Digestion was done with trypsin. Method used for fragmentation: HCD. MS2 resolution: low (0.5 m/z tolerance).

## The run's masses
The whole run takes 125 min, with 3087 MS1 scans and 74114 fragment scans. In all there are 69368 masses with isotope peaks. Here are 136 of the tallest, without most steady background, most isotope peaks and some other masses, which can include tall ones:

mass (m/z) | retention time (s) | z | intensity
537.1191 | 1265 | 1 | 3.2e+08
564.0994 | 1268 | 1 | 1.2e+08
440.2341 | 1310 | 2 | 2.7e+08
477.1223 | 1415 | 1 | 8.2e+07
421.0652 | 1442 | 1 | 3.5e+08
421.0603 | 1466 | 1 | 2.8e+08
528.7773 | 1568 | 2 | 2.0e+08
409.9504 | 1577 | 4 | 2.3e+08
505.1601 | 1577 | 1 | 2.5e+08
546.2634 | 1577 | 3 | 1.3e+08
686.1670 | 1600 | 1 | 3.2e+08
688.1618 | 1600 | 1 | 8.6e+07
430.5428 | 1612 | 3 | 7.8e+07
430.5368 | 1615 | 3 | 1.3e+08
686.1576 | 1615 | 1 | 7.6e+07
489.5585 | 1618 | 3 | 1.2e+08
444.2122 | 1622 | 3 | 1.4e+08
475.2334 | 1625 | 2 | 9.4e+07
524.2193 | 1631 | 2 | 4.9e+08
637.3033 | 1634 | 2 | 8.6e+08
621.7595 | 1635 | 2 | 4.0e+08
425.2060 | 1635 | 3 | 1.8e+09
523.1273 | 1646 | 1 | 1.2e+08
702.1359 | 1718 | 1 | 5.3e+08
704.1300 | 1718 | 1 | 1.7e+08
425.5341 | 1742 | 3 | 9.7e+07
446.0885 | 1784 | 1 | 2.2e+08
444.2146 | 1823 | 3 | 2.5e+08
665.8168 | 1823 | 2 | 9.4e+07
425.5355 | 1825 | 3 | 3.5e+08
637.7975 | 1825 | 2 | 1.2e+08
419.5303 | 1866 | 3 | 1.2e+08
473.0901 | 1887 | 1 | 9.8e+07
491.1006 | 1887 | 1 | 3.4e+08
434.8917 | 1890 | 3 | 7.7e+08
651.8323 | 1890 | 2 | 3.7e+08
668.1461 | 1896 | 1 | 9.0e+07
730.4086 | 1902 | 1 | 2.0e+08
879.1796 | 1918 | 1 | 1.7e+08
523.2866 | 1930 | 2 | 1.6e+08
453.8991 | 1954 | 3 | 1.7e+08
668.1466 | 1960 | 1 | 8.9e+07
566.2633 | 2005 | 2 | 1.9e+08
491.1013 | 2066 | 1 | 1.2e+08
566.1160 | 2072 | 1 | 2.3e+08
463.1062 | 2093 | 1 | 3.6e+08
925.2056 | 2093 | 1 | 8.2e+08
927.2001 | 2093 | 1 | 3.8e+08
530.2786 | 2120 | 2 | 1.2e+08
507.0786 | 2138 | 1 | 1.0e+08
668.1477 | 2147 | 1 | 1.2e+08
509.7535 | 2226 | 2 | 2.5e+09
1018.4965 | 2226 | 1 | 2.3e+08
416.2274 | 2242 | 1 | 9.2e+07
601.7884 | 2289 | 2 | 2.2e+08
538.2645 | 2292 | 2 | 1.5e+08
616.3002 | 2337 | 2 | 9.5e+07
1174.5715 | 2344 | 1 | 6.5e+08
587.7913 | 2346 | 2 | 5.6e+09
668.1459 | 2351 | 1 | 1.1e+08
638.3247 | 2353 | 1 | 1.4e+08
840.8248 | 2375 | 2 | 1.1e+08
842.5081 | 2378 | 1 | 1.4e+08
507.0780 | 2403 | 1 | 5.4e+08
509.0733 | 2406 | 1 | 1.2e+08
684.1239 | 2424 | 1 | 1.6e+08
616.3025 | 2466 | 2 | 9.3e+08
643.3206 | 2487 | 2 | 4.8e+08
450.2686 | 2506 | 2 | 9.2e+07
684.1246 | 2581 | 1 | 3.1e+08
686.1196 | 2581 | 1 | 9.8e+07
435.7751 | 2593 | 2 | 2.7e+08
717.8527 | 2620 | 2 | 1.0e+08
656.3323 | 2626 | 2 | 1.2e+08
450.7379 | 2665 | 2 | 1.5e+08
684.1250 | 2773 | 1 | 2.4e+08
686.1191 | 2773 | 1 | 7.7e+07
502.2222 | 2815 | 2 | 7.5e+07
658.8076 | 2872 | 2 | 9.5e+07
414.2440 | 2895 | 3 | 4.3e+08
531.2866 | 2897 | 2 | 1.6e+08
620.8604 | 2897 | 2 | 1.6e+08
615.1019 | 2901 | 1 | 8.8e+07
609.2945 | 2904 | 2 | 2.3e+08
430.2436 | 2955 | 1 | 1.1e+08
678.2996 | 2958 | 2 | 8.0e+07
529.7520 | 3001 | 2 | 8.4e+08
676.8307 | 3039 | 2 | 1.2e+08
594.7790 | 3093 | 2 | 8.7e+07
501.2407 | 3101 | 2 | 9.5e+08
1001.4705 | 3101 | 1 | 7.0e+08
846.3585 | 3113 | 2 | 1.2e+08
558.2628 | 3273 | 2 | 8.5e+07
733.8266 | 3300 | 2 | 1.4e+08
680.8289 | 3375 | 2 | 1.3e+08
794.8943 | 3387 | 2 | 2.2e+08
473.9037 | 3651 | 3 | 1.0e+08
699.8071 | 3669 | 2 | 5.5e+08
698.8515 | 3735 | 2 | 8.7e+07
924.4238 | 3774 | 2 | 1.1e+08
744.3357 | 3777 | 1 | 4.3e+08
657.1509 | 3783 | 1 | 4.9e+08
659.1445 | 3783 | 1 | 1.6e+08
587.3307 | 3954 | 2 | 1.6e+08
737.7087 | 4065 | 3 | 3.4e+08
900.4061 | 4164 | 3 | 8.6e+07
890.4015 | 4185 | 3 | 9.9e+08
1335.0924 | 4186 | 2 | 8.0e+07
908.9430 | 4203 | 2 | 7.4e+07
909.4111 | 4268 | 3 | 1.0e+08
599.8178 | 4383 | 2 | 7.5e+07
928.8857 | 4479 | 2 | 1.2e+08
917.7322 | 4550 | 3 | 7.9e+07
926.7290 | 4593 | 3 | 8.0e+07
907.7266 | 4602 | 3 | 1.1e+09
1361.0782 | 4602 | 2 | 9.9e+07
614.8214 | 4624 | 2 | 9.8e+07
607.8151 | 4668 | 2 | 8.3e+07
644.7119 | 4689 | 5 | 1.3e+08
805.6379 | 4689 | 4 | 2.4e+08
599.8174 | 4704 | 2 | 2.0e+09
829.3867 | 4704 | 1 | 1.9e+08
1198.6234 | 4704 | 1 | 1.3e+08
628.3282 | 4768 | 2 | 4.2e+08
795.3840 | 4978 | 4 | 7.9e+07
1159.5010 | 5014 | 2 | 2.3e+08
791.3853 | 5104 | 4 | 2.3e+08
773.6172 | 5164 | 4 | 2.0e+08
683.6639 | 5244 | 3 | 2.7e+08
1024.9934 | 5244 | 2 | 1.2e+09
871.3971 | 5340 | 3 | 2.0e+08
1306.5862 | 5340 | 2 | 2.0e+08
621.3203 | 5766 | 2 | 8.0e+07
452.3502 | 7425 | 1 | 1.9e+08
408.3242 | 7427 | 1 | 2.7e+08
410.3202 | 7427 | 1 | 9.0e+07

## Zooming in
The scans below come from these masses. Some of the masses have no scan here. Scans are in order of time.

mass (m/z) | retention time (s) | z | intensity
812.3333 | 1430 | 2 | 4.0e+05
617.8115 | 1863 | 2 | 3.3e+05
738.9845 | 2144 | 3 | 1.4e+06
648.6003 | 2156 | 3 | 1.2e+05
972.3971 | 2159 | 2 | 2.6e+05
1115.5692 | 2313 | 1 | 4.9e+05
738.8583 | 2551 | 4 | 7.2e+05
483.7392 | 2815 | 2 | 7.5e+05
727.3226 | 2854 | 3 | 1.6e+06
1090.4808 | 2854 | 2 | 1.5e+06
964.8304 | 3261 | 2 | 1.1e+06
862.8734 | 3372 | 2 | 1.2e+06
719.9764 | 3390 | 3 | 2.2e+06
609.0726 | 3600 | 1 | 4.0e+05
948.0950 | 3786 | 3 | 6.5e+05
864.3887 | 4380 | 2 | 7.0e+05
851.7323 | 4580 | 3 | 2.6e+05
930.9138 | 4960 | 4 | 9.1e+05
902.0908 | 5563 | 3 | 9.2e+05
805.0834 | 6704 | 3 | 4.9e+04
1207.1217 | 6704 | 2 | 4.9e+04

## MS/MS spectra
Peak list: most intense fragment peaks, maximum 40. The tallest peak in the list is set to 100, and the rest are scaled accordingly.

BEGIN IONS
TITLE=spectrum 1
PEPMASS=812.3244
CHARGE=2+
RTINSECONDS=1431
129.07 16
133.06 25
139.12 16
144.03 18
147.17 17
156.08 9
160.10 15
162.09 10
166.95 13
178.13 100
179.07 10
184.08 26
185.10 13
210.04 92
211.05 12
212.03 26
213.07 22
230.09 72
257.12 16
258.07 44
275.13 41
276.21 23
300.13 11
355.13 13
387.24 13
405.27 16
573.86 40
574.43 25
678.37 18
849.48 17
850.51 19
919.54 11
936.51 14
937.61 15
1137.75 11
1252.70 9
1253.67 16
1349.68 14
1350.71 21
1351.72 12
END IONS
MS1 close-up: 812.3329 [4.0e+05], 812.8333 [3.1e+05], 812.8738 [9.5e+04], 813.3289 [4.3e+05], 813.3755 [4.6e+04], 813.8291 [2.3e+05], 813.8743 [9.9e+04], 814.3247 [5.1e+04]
Ions assigned: 258.07 (b_2-NH3), 275.13 (b_2), 133.06 (a_1), 574.43 (b_5), 276.21 (y_2), 678.37 (y_5), 147.17 (y_1), 849.48 (y_7), 257.12 (b_2-H2O), 129.07 (y_1-H2O), 405.27 (y_3), 936.51 (y_8), 1349.68 (y_12), 355.13 (b_3-NH3), 387.24 (y_3-H2O), 1252.70 (y_11)
Top hit: C(cam)NPDSNSGNC(cam)IEEK
Probability correct: 0.99

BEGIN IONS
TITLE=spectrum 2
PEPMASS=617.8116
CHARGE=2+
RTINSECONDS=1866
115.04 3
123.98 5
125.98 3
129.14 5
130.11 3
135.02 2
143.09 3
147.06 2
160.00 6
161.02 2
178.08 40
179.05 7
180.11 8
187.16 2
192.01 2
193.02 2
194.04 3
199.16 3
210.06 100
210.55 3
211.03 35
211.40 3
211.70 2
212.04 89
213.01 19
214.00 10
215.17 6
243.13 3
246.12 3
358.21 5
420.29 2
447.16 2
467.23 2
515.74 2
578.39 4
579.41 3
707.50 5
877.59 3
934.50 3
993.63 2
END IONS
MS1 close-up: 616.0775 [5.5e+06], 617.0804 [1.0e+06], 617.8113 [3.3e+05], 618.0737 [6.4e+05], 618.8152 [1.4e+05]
Ions assigned: 129.14 (y_1-H2O), 707.50 (y_7), 358.21 (b_3), 578.39 (y_6), 243.13 (b_2), 877.59 (y_9), 246.12 (y_2), 147.06 (y_1), 420.29 (y_4)
Top hit: LEDAVEGTSSVK
Probability correct: 0.90

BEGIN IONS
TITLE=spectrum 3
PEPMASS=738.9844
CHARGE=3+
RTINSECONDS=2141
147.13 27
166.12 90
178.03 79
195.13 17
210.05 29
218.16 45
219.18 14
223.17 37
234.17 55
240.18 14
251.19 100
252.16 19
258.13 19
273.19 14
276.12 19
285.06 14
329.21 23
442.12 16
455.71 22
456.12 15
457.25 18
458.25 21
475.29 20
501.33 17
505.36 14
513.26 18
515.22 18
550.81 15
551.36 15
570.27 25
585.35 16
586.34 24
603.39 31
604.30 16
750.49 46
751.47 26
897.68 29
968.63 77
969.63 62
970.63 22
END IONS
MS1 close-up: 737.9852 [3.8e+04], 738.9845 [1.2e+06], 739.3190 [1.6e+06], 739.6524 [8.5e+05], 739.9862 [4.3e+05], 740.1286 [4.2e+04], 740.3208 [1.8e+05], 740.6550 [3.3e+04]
Ions assigned: 251.19 (b_2), 968.63 (y_8), 750.49 (y_6), 218.16 (y_2), 223.17 (a_2), 603.39 (y_5), 897.68 (y_14(2+) or y_7), 147.13 (y_1), 751.47 (y_6 M+1), 586.34 (y_5-NH3), 329.21 (y_3-H2O), 458.25 (y_4-NH3), 475.29 (y_4), 457.25 (y_4-H2O), 585.35 (y_5-H2O), 604.30 (y_5 M+1), 550.81 (b_9-H2O(2+)), 505.36 (b_5-H2O)
Top hit: IHGNTC(cam)SM(cam)C(cam)EAFFQQEAK
Probability correct: 0.25
Competing matches: IHGNTC(cam)SMC(cam)E(cam)AFFQQEAK, 0.10

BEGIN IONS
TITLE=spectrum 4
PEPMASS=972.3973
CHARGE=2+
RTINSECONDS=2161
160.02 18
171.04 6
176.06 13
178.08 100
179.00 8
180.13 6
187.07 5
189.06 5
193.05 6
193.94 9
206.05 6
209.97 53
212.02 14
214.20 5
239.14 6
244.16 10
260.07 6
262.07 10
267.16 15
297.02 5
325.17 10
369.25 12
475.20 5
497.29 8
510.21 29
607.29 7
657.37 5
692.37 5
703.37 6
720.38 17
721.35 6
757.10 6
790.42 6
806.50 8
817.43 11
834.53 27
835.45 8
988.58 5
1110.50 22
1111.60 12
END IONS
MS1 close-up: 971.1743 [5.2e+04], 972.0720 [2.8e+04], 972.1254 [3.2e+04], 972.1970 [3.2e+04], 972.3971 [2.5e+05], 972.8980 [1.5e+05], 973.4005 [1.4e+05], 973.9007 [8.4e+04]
Ions assigned: 510.21 (b_4), 834.53 (b_7), 1110.50 (y_10), 720.38 (b_6), 267.16 (b_2), 176.06 (y_2-NH3), 1111.60 (y_10 M+1), 817.43 (b_7-NH3), 806.50 (a_7), 835.45 (b_7 M+1), 607.29 (b_5), 721.35 (b_6 M+1), 703.37 (b_6-NH3), 239.14 (a_2), 193.05 (y_2), 692.37 (a_6), 988.58 (b_9)
Top hit: HEENPINPGVDQC(cam)C(cam)TSS
Probability correct: 0.90

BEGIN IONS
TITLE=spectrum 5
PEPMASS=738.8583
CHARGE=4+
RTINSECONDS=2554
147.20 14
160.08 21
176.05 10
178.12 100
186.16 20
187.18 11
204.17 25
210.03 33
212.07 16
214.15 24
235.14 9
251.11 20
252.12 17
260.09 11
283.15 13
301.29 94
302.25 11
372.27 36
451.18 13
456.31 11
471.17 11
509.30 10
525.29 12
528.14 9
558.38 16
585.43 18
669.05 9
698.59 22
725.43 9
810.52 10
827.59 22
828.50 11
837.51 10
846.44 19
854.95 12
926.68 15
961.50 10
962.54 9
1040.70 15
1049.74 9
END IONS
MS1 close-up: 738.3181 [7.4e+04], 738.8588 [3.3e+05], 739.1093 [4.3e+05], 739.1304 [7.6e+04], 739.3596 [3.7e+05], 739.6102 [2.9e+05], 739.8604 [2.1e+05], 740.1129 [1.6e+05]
Ions assigned: 301.29 (y_3), 372.27 (y_4), 204.17 (y_2), 698.59 (y_7), 827.59 (y_8), 186.16 (y_2-H2O), 585.43 (y_6), 1040.70 (y_10), 926.68 (y_9), 147.20 (y_1), 828.50 (y_8 M+1), 509.30 (b_4), 810.52 (y_8-NH3), 235.14 (b_2-NH3)
Top hit: NHKEEM(cam)SQLTGQNSGDVNVEINVAPGK
Probability correct: 0.15
Competing matches: NHKEE(cam)MSQLTGQNSGDVNVEINVAPGK, 0.10; NHKEEMSQLTGQNSGD(cam)VNVEINVAPGK, 0.10

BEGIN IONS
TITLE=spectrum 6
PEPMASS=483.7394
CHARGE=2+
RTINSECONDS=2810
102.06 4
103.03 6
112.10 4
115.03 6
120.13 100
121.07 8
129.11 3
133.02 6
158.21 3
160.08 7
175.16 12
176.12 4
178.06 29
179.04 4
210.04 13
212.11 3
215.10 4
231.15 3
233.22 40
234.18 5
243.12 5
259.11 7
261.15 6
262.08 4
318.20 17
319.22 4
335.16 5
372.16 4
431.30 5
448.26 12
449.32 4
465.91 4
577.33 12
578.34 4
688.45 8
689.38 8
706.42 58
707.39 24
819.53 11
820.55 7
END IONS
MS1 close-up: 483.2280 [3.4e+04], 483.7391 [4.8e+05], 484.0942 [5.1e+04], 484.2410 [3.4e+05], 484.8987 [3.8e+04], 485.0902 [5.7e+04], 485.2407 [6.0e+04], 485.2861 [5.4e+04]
Ions assigned: 706.42 (y_5), 233.22 (a_2), 707.39 (y_5 M+1), 318.20 (y_2-NH3), 175.16 (y_1), 577.33 (y_4), 448.26 (y_3), 819.53 (y_6), 820.55 (y_6 M+1), 261.15 (b_2), 335.16 (y_2), 431.30 (y_3-NH3), 243.12 (b_2-H2O), 578.34 (y_4 M+1), 372.16 (b_3-H2O), 449.32 (y_3 M+1), 158.21 (y_1-NH3)
Top hit: FLEEIC(cam)R
Probability correct: 0.99

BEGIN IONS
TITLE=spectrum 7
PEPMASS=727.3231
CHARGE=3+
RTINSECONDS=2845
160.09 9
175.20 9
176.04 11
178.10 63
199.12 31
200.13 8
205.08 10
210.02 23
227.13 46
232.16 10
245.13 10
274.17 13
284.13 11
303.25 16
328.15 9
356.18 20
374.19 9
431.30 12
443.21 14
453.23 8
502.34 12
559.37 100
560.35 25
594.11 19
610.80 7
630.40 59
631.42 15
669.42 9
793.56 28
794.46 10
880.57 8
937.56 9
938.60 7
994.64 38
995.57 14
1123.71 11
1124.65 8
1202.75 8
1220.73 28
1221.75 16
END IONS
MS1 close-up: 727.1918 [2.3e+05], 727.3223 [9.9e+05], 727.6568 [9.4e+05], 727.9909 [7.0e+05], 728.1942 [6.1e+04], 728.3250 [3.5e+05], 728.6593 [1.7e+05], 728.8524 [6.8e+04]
Ions assigned: 559.37 (y_6), 630.40 (y_7), 994.64 (y_11), 793.56 (y_8), 1220.73 (y_13), 560.35 (y_6 M+1), 594.11 (b_11(2+)), 303.25 (y_3), 1221.75 (y_13 M+1), 631.42 (y_7 M+1), 995.57 (y_11 M+1), 274.17 (b_3-H2O), 502.34 (y_5), 431.30 (y_4), 1123.71 (y_12), 232.16 (y_2), 794.46 (y_8 M+1), 937.56 (y_10), 175.20 (y_1), 1124.65 (y_12 M+1), 880.57 (y_9), 1202.75 (y_13-H2O), 610.80 (y_13(2+))
Top hit: GSFPEPEESPEGGSYAGAQAGR
Probability correct: 0.99

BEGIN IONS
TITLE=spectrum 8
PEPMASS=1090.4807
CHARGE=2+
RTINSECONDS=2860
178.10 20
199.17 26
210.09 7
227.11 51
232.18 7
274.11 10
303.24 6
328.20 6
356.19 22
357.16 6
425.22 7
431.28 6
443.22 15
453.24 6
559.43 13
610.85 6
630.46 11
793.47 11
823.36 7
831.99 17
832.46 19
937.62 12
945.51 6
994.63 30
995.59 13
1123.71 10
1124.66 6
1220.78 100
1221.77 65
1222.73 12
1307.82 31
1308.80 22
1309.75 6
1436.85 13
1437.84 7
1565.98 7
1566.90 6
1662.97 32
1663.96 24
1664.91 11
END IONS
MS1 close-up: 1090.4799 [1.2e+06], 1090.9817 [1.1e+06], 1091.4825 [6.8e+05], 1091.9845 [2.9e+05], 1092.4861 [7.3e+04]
Same neutral mass as scan 7, at another charge and at about the same time. Recurring here: scan 7's y_6, y_7, y_8, y_10, y_11, y_12, y_13 and y_13(2+).
Ions assigned: 1220.78 (y_13), 1221.77 (y_13 M+1), 1662.97 (y_17), 1307.82 (y_14), 994.63 (y_11), 1663.96 (y_17 M+1), 1308.80 (y_14 M+1), 831.99 (y_17(2+)), 1436.85 (y_15), 995.59 (y_11 M+1), 559.43 (y_6), 937.62 (y_10), 793.47 (y_8), 630.46 (y_7), 1123.71 (y_12), 1437.84 (y_15 M+1), 1565.98 (y_16), 232.18 (y_2), 1566.90 (y_16 M+1), 431.28 (y_4), 610.85 (y_13(2+)), 1124.66 (y_12 M+1), 303.24 (y_3)
Top hit: GSFPEPEESPEGGSYAGAQAGR
Probability correct: 0.99

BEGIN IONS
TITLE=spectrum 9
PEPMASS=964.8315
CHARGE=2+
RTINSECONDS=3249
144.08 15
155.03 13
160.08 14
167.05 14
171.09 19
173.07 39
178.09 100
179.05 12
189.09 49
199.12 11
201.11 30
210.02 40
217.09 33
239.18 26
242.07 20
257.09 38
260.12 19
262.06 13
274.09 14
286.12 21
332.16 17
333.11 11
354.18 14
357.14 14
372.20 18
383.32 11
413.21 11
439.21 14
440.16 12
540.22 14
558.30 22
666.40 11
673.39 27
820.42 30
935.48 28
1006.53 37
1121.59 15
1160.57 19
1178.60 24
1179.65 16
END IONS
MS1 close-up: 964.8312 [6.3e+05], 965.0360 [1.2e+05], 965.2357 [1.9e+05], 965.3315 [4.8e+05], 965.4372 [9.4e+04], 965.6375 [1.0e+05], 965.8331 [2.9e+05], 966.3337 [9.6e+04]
Ions assigned: 189.09 (a_2), 257.09 (y_2), 1006.53 (y_8), 217.09 (b_2), 820.42 (y_6), 935.48 (y_7), 673.39 (y_5), 239.18 (y_2-H2O), 1178.60 (y_10), 558.30 (y_4), 1160.57 (y_10-H2O), 372.20 (y_3), 332.16 (b_3), 1179.65 (y_10 M+1), 1121.59 (y_9), 540.22 (y_4-H2O), 354.18 (y_3-H2O), 199.12 (b_2-H2O)
Top hit: SEDGSDC(cam)GDADFDWDHT
Probability correct: 0.99

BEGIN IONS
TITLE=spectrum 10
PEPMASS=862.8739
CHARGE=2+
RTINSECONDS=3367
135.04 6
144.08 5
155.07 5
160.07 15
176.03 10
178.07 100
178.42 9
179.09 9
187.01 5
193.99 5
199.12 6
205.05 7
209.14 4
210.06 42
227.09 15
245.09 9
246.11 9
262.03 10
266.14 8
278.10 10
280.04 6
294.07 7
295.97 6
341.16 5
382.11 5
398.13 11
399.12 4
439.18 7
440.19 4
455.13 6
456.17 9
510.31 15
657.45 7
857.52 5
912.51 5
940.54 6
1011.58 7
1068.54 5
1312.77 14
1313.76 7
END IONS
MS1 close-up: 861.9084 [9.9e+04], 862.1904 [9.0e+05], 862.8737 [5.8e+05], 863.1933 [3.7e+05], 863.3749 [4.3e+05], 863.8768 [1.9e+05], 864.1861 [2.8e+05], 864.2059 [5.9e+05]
Ions assigned: 510.31 (y_5 or b_5), 227.09 (y_2-H2O), 1312.77 (y_12), 245.09 (y_2), 266.14 (b_3-H2O), 1313.76 (y_12 M+1), 657.45 (y_6), 857.52 (y_8), 1068.54 (b_10), 187.01 (b_2)
Top hit: EGPEPDQDSLFHAGPE
Probability correct: 0.90

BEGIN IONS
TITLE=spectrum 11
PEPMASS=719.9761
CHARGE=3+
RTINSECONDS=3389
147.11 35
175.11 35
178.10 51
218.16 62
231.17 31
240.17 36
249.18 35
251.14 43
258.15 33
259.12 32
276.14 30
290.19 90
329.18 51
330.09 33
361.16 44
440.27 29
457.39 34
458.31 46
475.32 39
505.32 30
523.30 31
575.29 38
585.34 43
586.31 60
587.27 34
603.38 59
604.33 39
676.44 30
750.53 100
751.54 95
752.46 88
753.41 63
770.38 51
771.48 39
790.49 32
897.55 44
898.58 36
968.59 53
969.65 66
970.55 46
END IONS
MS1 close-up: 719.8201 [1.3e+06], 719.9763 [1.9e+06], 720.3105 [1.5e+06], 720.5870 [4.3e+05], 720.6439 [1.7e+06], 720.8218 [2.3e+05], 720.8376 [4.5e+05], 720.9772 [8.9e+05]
Ions assigned: 750.53 (y_6), 290.19 (b_3-H2O), 218.16 (y_2), 603.38 (y_5), 968.59 (y_8), 770.38 (b_7), 897.55 (y_7), 251.14 (b_2), 475.32 (y_4), 147.11 (y_1), 523.30 (b_5), 505.32 (b_5-H2O), 440.27 (y_7-H2O(2+))
Top hit: IHGNTC(cam)SMC(cam)EAFFQQEAK
Probability correct: 0.99

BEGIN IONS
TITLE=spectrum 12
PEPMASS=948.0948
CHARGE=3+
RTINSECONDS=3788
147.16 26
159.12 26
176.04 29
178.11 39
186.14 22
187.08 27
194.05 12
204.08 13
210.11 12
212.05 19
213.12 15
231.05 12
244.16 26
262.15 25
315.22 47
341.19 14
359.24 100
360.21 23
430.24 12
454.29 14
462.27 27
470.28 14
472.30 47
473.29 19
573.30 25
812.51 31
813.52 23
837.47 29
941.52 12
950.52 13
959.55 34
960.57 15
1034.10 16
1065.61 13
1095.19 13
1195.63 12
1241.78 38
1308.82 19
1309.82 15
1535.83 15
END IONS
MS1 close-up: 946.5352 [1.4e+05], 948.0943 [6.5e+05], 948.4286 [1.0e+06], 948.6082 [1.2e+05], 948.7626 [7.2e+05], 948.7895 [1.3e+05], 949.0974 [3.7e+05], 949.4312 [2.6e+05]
Ions assigned: 359.24 (y_3), 315.22 (b_3), 472.30 (y_4), 959.55 (y_9), 812.51 (y_8), 187.08 (b_2), 462.27 (b_4), 159.12 (immonium W), 147.16 (y_1), 244.16 (y_2-H2O), 262.15 (y_2), 360.21 (y_3 M+1), 1308.82 (y_12), 473.29 (y_4 M+1), 1034.10 (y_19(2+)), 1309.82 (y_12 M+1), 960.57 (y_9 M+1), 454.29 (y_4-H2O), 341.19 (y_3-H2O)
Top hit: ADQFANEWGQSGKDPN(deam)HFGPADLPDK
Probability correct: 0.70

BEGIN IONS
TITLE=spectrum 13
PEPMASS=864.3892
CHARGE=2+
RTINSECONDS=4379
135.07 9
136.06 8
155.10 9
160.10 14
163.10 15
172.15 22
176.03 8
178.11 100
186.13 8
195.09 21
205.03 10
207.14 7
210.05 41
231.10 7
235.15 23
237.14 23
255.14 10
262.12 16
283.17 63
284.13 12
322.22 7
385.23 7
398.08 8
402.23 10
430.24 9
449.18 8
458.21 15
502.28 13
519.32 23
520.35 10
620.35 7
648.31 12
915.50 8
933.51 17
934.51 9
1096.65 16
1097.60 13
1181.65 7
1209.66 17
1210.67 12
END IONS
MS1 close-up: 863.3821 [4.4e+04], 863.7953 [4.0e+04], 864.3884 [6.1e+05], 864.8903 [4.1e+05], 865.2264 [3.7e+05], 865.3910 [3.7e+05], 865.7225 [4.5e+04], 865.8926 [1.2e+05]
Ions assigned: 519.32 (y_5), 237.14 (y_2), 1209.66 (b_10), 933.51 (b_8), 1096.65 (b_9), 502.28 (y_5-NH3), 1097.60 (b_9 M+1), 1210.67 (b_10 M+1), 205.03 (b_2), 520.35 (y_5 M+1), 934.51 (b_8 M+1), 915.50 (b_8-H2O), 449.18 (b_4), 1181.65 (a_10)
Top hit: FGEDPHSYYLPGQFA
Probability correct: 0.99

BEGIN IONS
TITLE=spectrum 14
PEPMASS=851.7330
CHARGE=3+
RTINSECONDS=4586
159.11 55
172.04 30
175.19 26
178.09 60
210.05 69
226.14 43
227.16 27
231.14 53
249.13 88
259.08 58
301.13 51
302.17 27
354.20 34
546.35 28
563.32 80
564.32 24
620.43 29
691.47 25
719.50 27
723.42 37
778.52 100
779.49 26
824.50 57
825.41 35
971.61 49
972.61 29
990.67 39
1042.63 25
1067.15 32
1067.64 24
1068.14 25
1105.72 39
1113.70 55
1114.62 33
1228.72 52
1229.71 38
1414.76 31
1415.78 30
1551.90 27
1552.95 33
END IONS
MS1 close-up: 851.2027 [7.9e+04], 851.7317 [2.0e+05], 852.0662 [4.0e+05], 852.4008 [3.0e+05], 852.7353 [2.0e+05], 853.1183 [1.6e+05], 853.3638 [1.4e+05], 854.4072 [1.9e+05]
Ions assigned: 249.13 (a_2), 563.32 (y_5), 824.50 (y_7), 1113.70 (y_10), 1228.72 (y_11), 971.61 (y_8), 1229.71 (y_11 M+1), 723.42 (y_6), 825.41 (y_7 M+1), 1114.62 (y_10 M+1), 1067.15 (y_20(2+)), 1414.76 (y_13), 1415.78 (y_13 M+1), 972.61 (y_8 M+1), 546.35 (y_5-NH3), 1551.90 (y_14), 175.19 (y_1), 1042.63 (y_9), 564.32 (y_5 M+1)
Top hit: EFGSPQGVSLHSVDAAFTC(cam)PGFSR
Probability correct: 0.90

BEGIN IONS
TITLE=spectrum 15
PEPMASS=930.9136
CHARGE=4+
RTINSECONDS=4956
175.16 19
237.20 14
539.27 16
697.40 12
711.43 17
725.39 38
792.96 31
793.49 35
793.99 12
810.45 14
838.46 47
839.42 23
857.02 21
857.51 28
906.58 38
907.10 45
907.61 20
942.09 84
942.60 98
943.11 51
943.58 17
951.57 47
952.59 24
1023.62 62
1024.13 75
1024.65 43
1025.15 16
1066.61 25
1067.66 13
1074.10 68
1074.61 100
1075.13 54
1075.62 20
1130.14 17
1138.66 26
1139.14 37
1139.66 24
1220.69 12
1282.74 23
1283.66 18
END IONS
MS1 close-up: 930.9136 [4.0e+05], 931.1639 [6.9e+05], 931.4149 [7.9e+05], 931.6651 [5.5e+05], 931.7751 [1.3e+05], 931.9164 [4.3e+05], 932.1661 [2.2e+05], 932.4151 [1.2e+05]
Ions assigned: nothing assigned
Top hit: unknown

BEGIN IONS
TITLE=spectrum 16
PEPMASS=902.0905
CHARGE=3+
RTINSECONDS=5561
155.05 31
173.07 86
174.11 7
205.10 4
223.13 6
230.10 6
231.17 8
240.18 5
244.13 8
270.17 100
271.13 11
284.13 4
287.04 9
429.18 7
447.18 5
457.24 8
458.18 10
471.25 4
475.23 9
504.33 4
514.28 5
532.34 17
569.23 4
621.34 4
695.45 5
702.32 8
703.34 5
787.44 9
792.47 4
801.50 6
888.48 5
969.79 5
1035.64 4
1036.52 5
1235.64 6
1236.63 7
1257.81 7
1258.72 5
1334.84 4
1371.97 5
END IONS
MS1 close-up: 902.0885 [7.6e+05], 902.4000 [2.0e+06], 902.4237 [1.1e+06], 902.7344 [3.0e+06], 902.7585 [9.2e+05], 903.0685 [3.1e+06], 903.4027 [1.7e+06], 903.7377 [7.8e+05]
Ions assigned: 270.17 (y_2-NH3), 458.18 (y_4), 287.04 (y_2), 787.44 (b_7), 244.13 (b_2), 702.32 (y_6), 1257.81 (b_11), 1235.64 (y_11), 801.50 (y_7), 888.48 (y_8), 1258.72 (b_11 M+1), 1334.84 (y_12), 1035.64 (y_9), 569.23 (y_5-H2O)
Top hit: KDPEGLFLQDNIVAEFSVDENGHM
Probability correct: 0.90

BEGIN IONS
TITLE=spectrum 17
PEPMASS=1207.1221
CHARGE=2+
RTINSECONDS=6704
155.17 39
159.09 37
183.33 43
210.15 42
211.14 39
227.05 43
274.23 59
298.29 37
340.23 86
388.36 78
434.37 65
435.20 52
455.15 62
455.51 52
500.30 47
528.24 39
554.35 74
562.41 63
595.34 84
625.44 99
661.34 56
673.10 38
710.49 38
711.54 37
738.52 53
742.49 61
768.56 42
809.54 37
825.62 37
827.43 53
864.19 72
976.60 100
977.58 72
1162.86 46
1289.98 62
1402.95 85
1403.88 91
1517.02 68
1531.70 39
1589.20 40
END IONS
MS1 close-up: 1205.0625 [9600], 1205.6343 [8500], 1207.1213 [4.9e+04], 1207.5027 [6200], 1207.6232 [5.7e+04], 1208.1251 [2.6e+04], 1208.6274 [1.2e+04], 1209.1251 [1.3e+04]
Ions assigned: 976.60 (y_9), 1403.88 (y_13 M+1), 1402.95 (y_13), 595.34 (b_6-H2O), 977.58 (y_9 M+1), 434.37 (y_4), 562.41 (y_5), 1289.98 (y_12), 274.23 (b_3), 661.34 (y_6), 827.43 (b_8), 710.49 (b_7-H2O), 159.09 (a_2), 809.54 (b_8-H2O)
Top hit: EGSPLEDVALLEALSEVVQGTEK
Probability correct: 0.90

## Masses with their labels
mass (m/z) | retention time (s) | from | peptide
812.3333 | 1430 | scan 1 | C(cam)NPDSNSGNC(cam)IEEK
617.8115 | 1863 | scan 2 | LEDAVEGTSSVK
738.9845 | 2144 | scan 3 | IHGNTC(cam)SM(cam)C(cam)EAFFQQEAK (only a guess)
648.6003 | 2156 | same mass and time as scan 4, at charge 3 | HEENPINPGVDQC(cam)C(cam)TSS
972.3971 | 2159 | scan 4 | HEENPINPGVDQC(cam)C(cam)TSS
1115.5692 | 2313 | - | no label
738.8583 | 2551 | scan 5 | NHKEEM(cam)SQLTGQNSGDVNVEINVAPGK (only a guess)
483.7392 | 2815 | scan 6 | FLEEIC(cam)R
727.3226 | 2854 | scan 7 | GSFPEPEESPEGGSYAGAQAGR
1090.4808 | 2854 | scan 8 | GSFPEPEESPEGGSYAGAQAGR
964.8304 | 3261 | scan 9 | SEDGSDC(cam)GDADFDWDHT
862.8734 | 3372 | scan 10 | EGPEPDQDSLFHAGPE
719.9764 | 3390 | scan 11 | IHGNTC(cam)SMC(cam)EAFFQQEAK
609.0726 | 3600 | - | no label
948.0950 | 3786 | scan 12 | ADQFANEWGQSGKDPN(deam)HFGPADLPDK (uncertain)
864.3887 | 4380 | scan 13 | FGEDPHSYYLPGQFA
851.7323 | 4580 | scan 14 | EFGSPQGVSLHSVDAAFTC(cam)PGFSR
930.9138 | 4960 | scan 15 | no label
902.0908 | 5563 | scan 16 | KDPEGLFLQDNIVAEFSVDENGHM
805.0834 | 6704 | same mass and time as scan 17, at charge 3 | EGSPLEDVALLEALSEVVQGTEK
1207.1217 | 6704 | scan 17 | EGSPLEDVALLEALSEVVQGTEK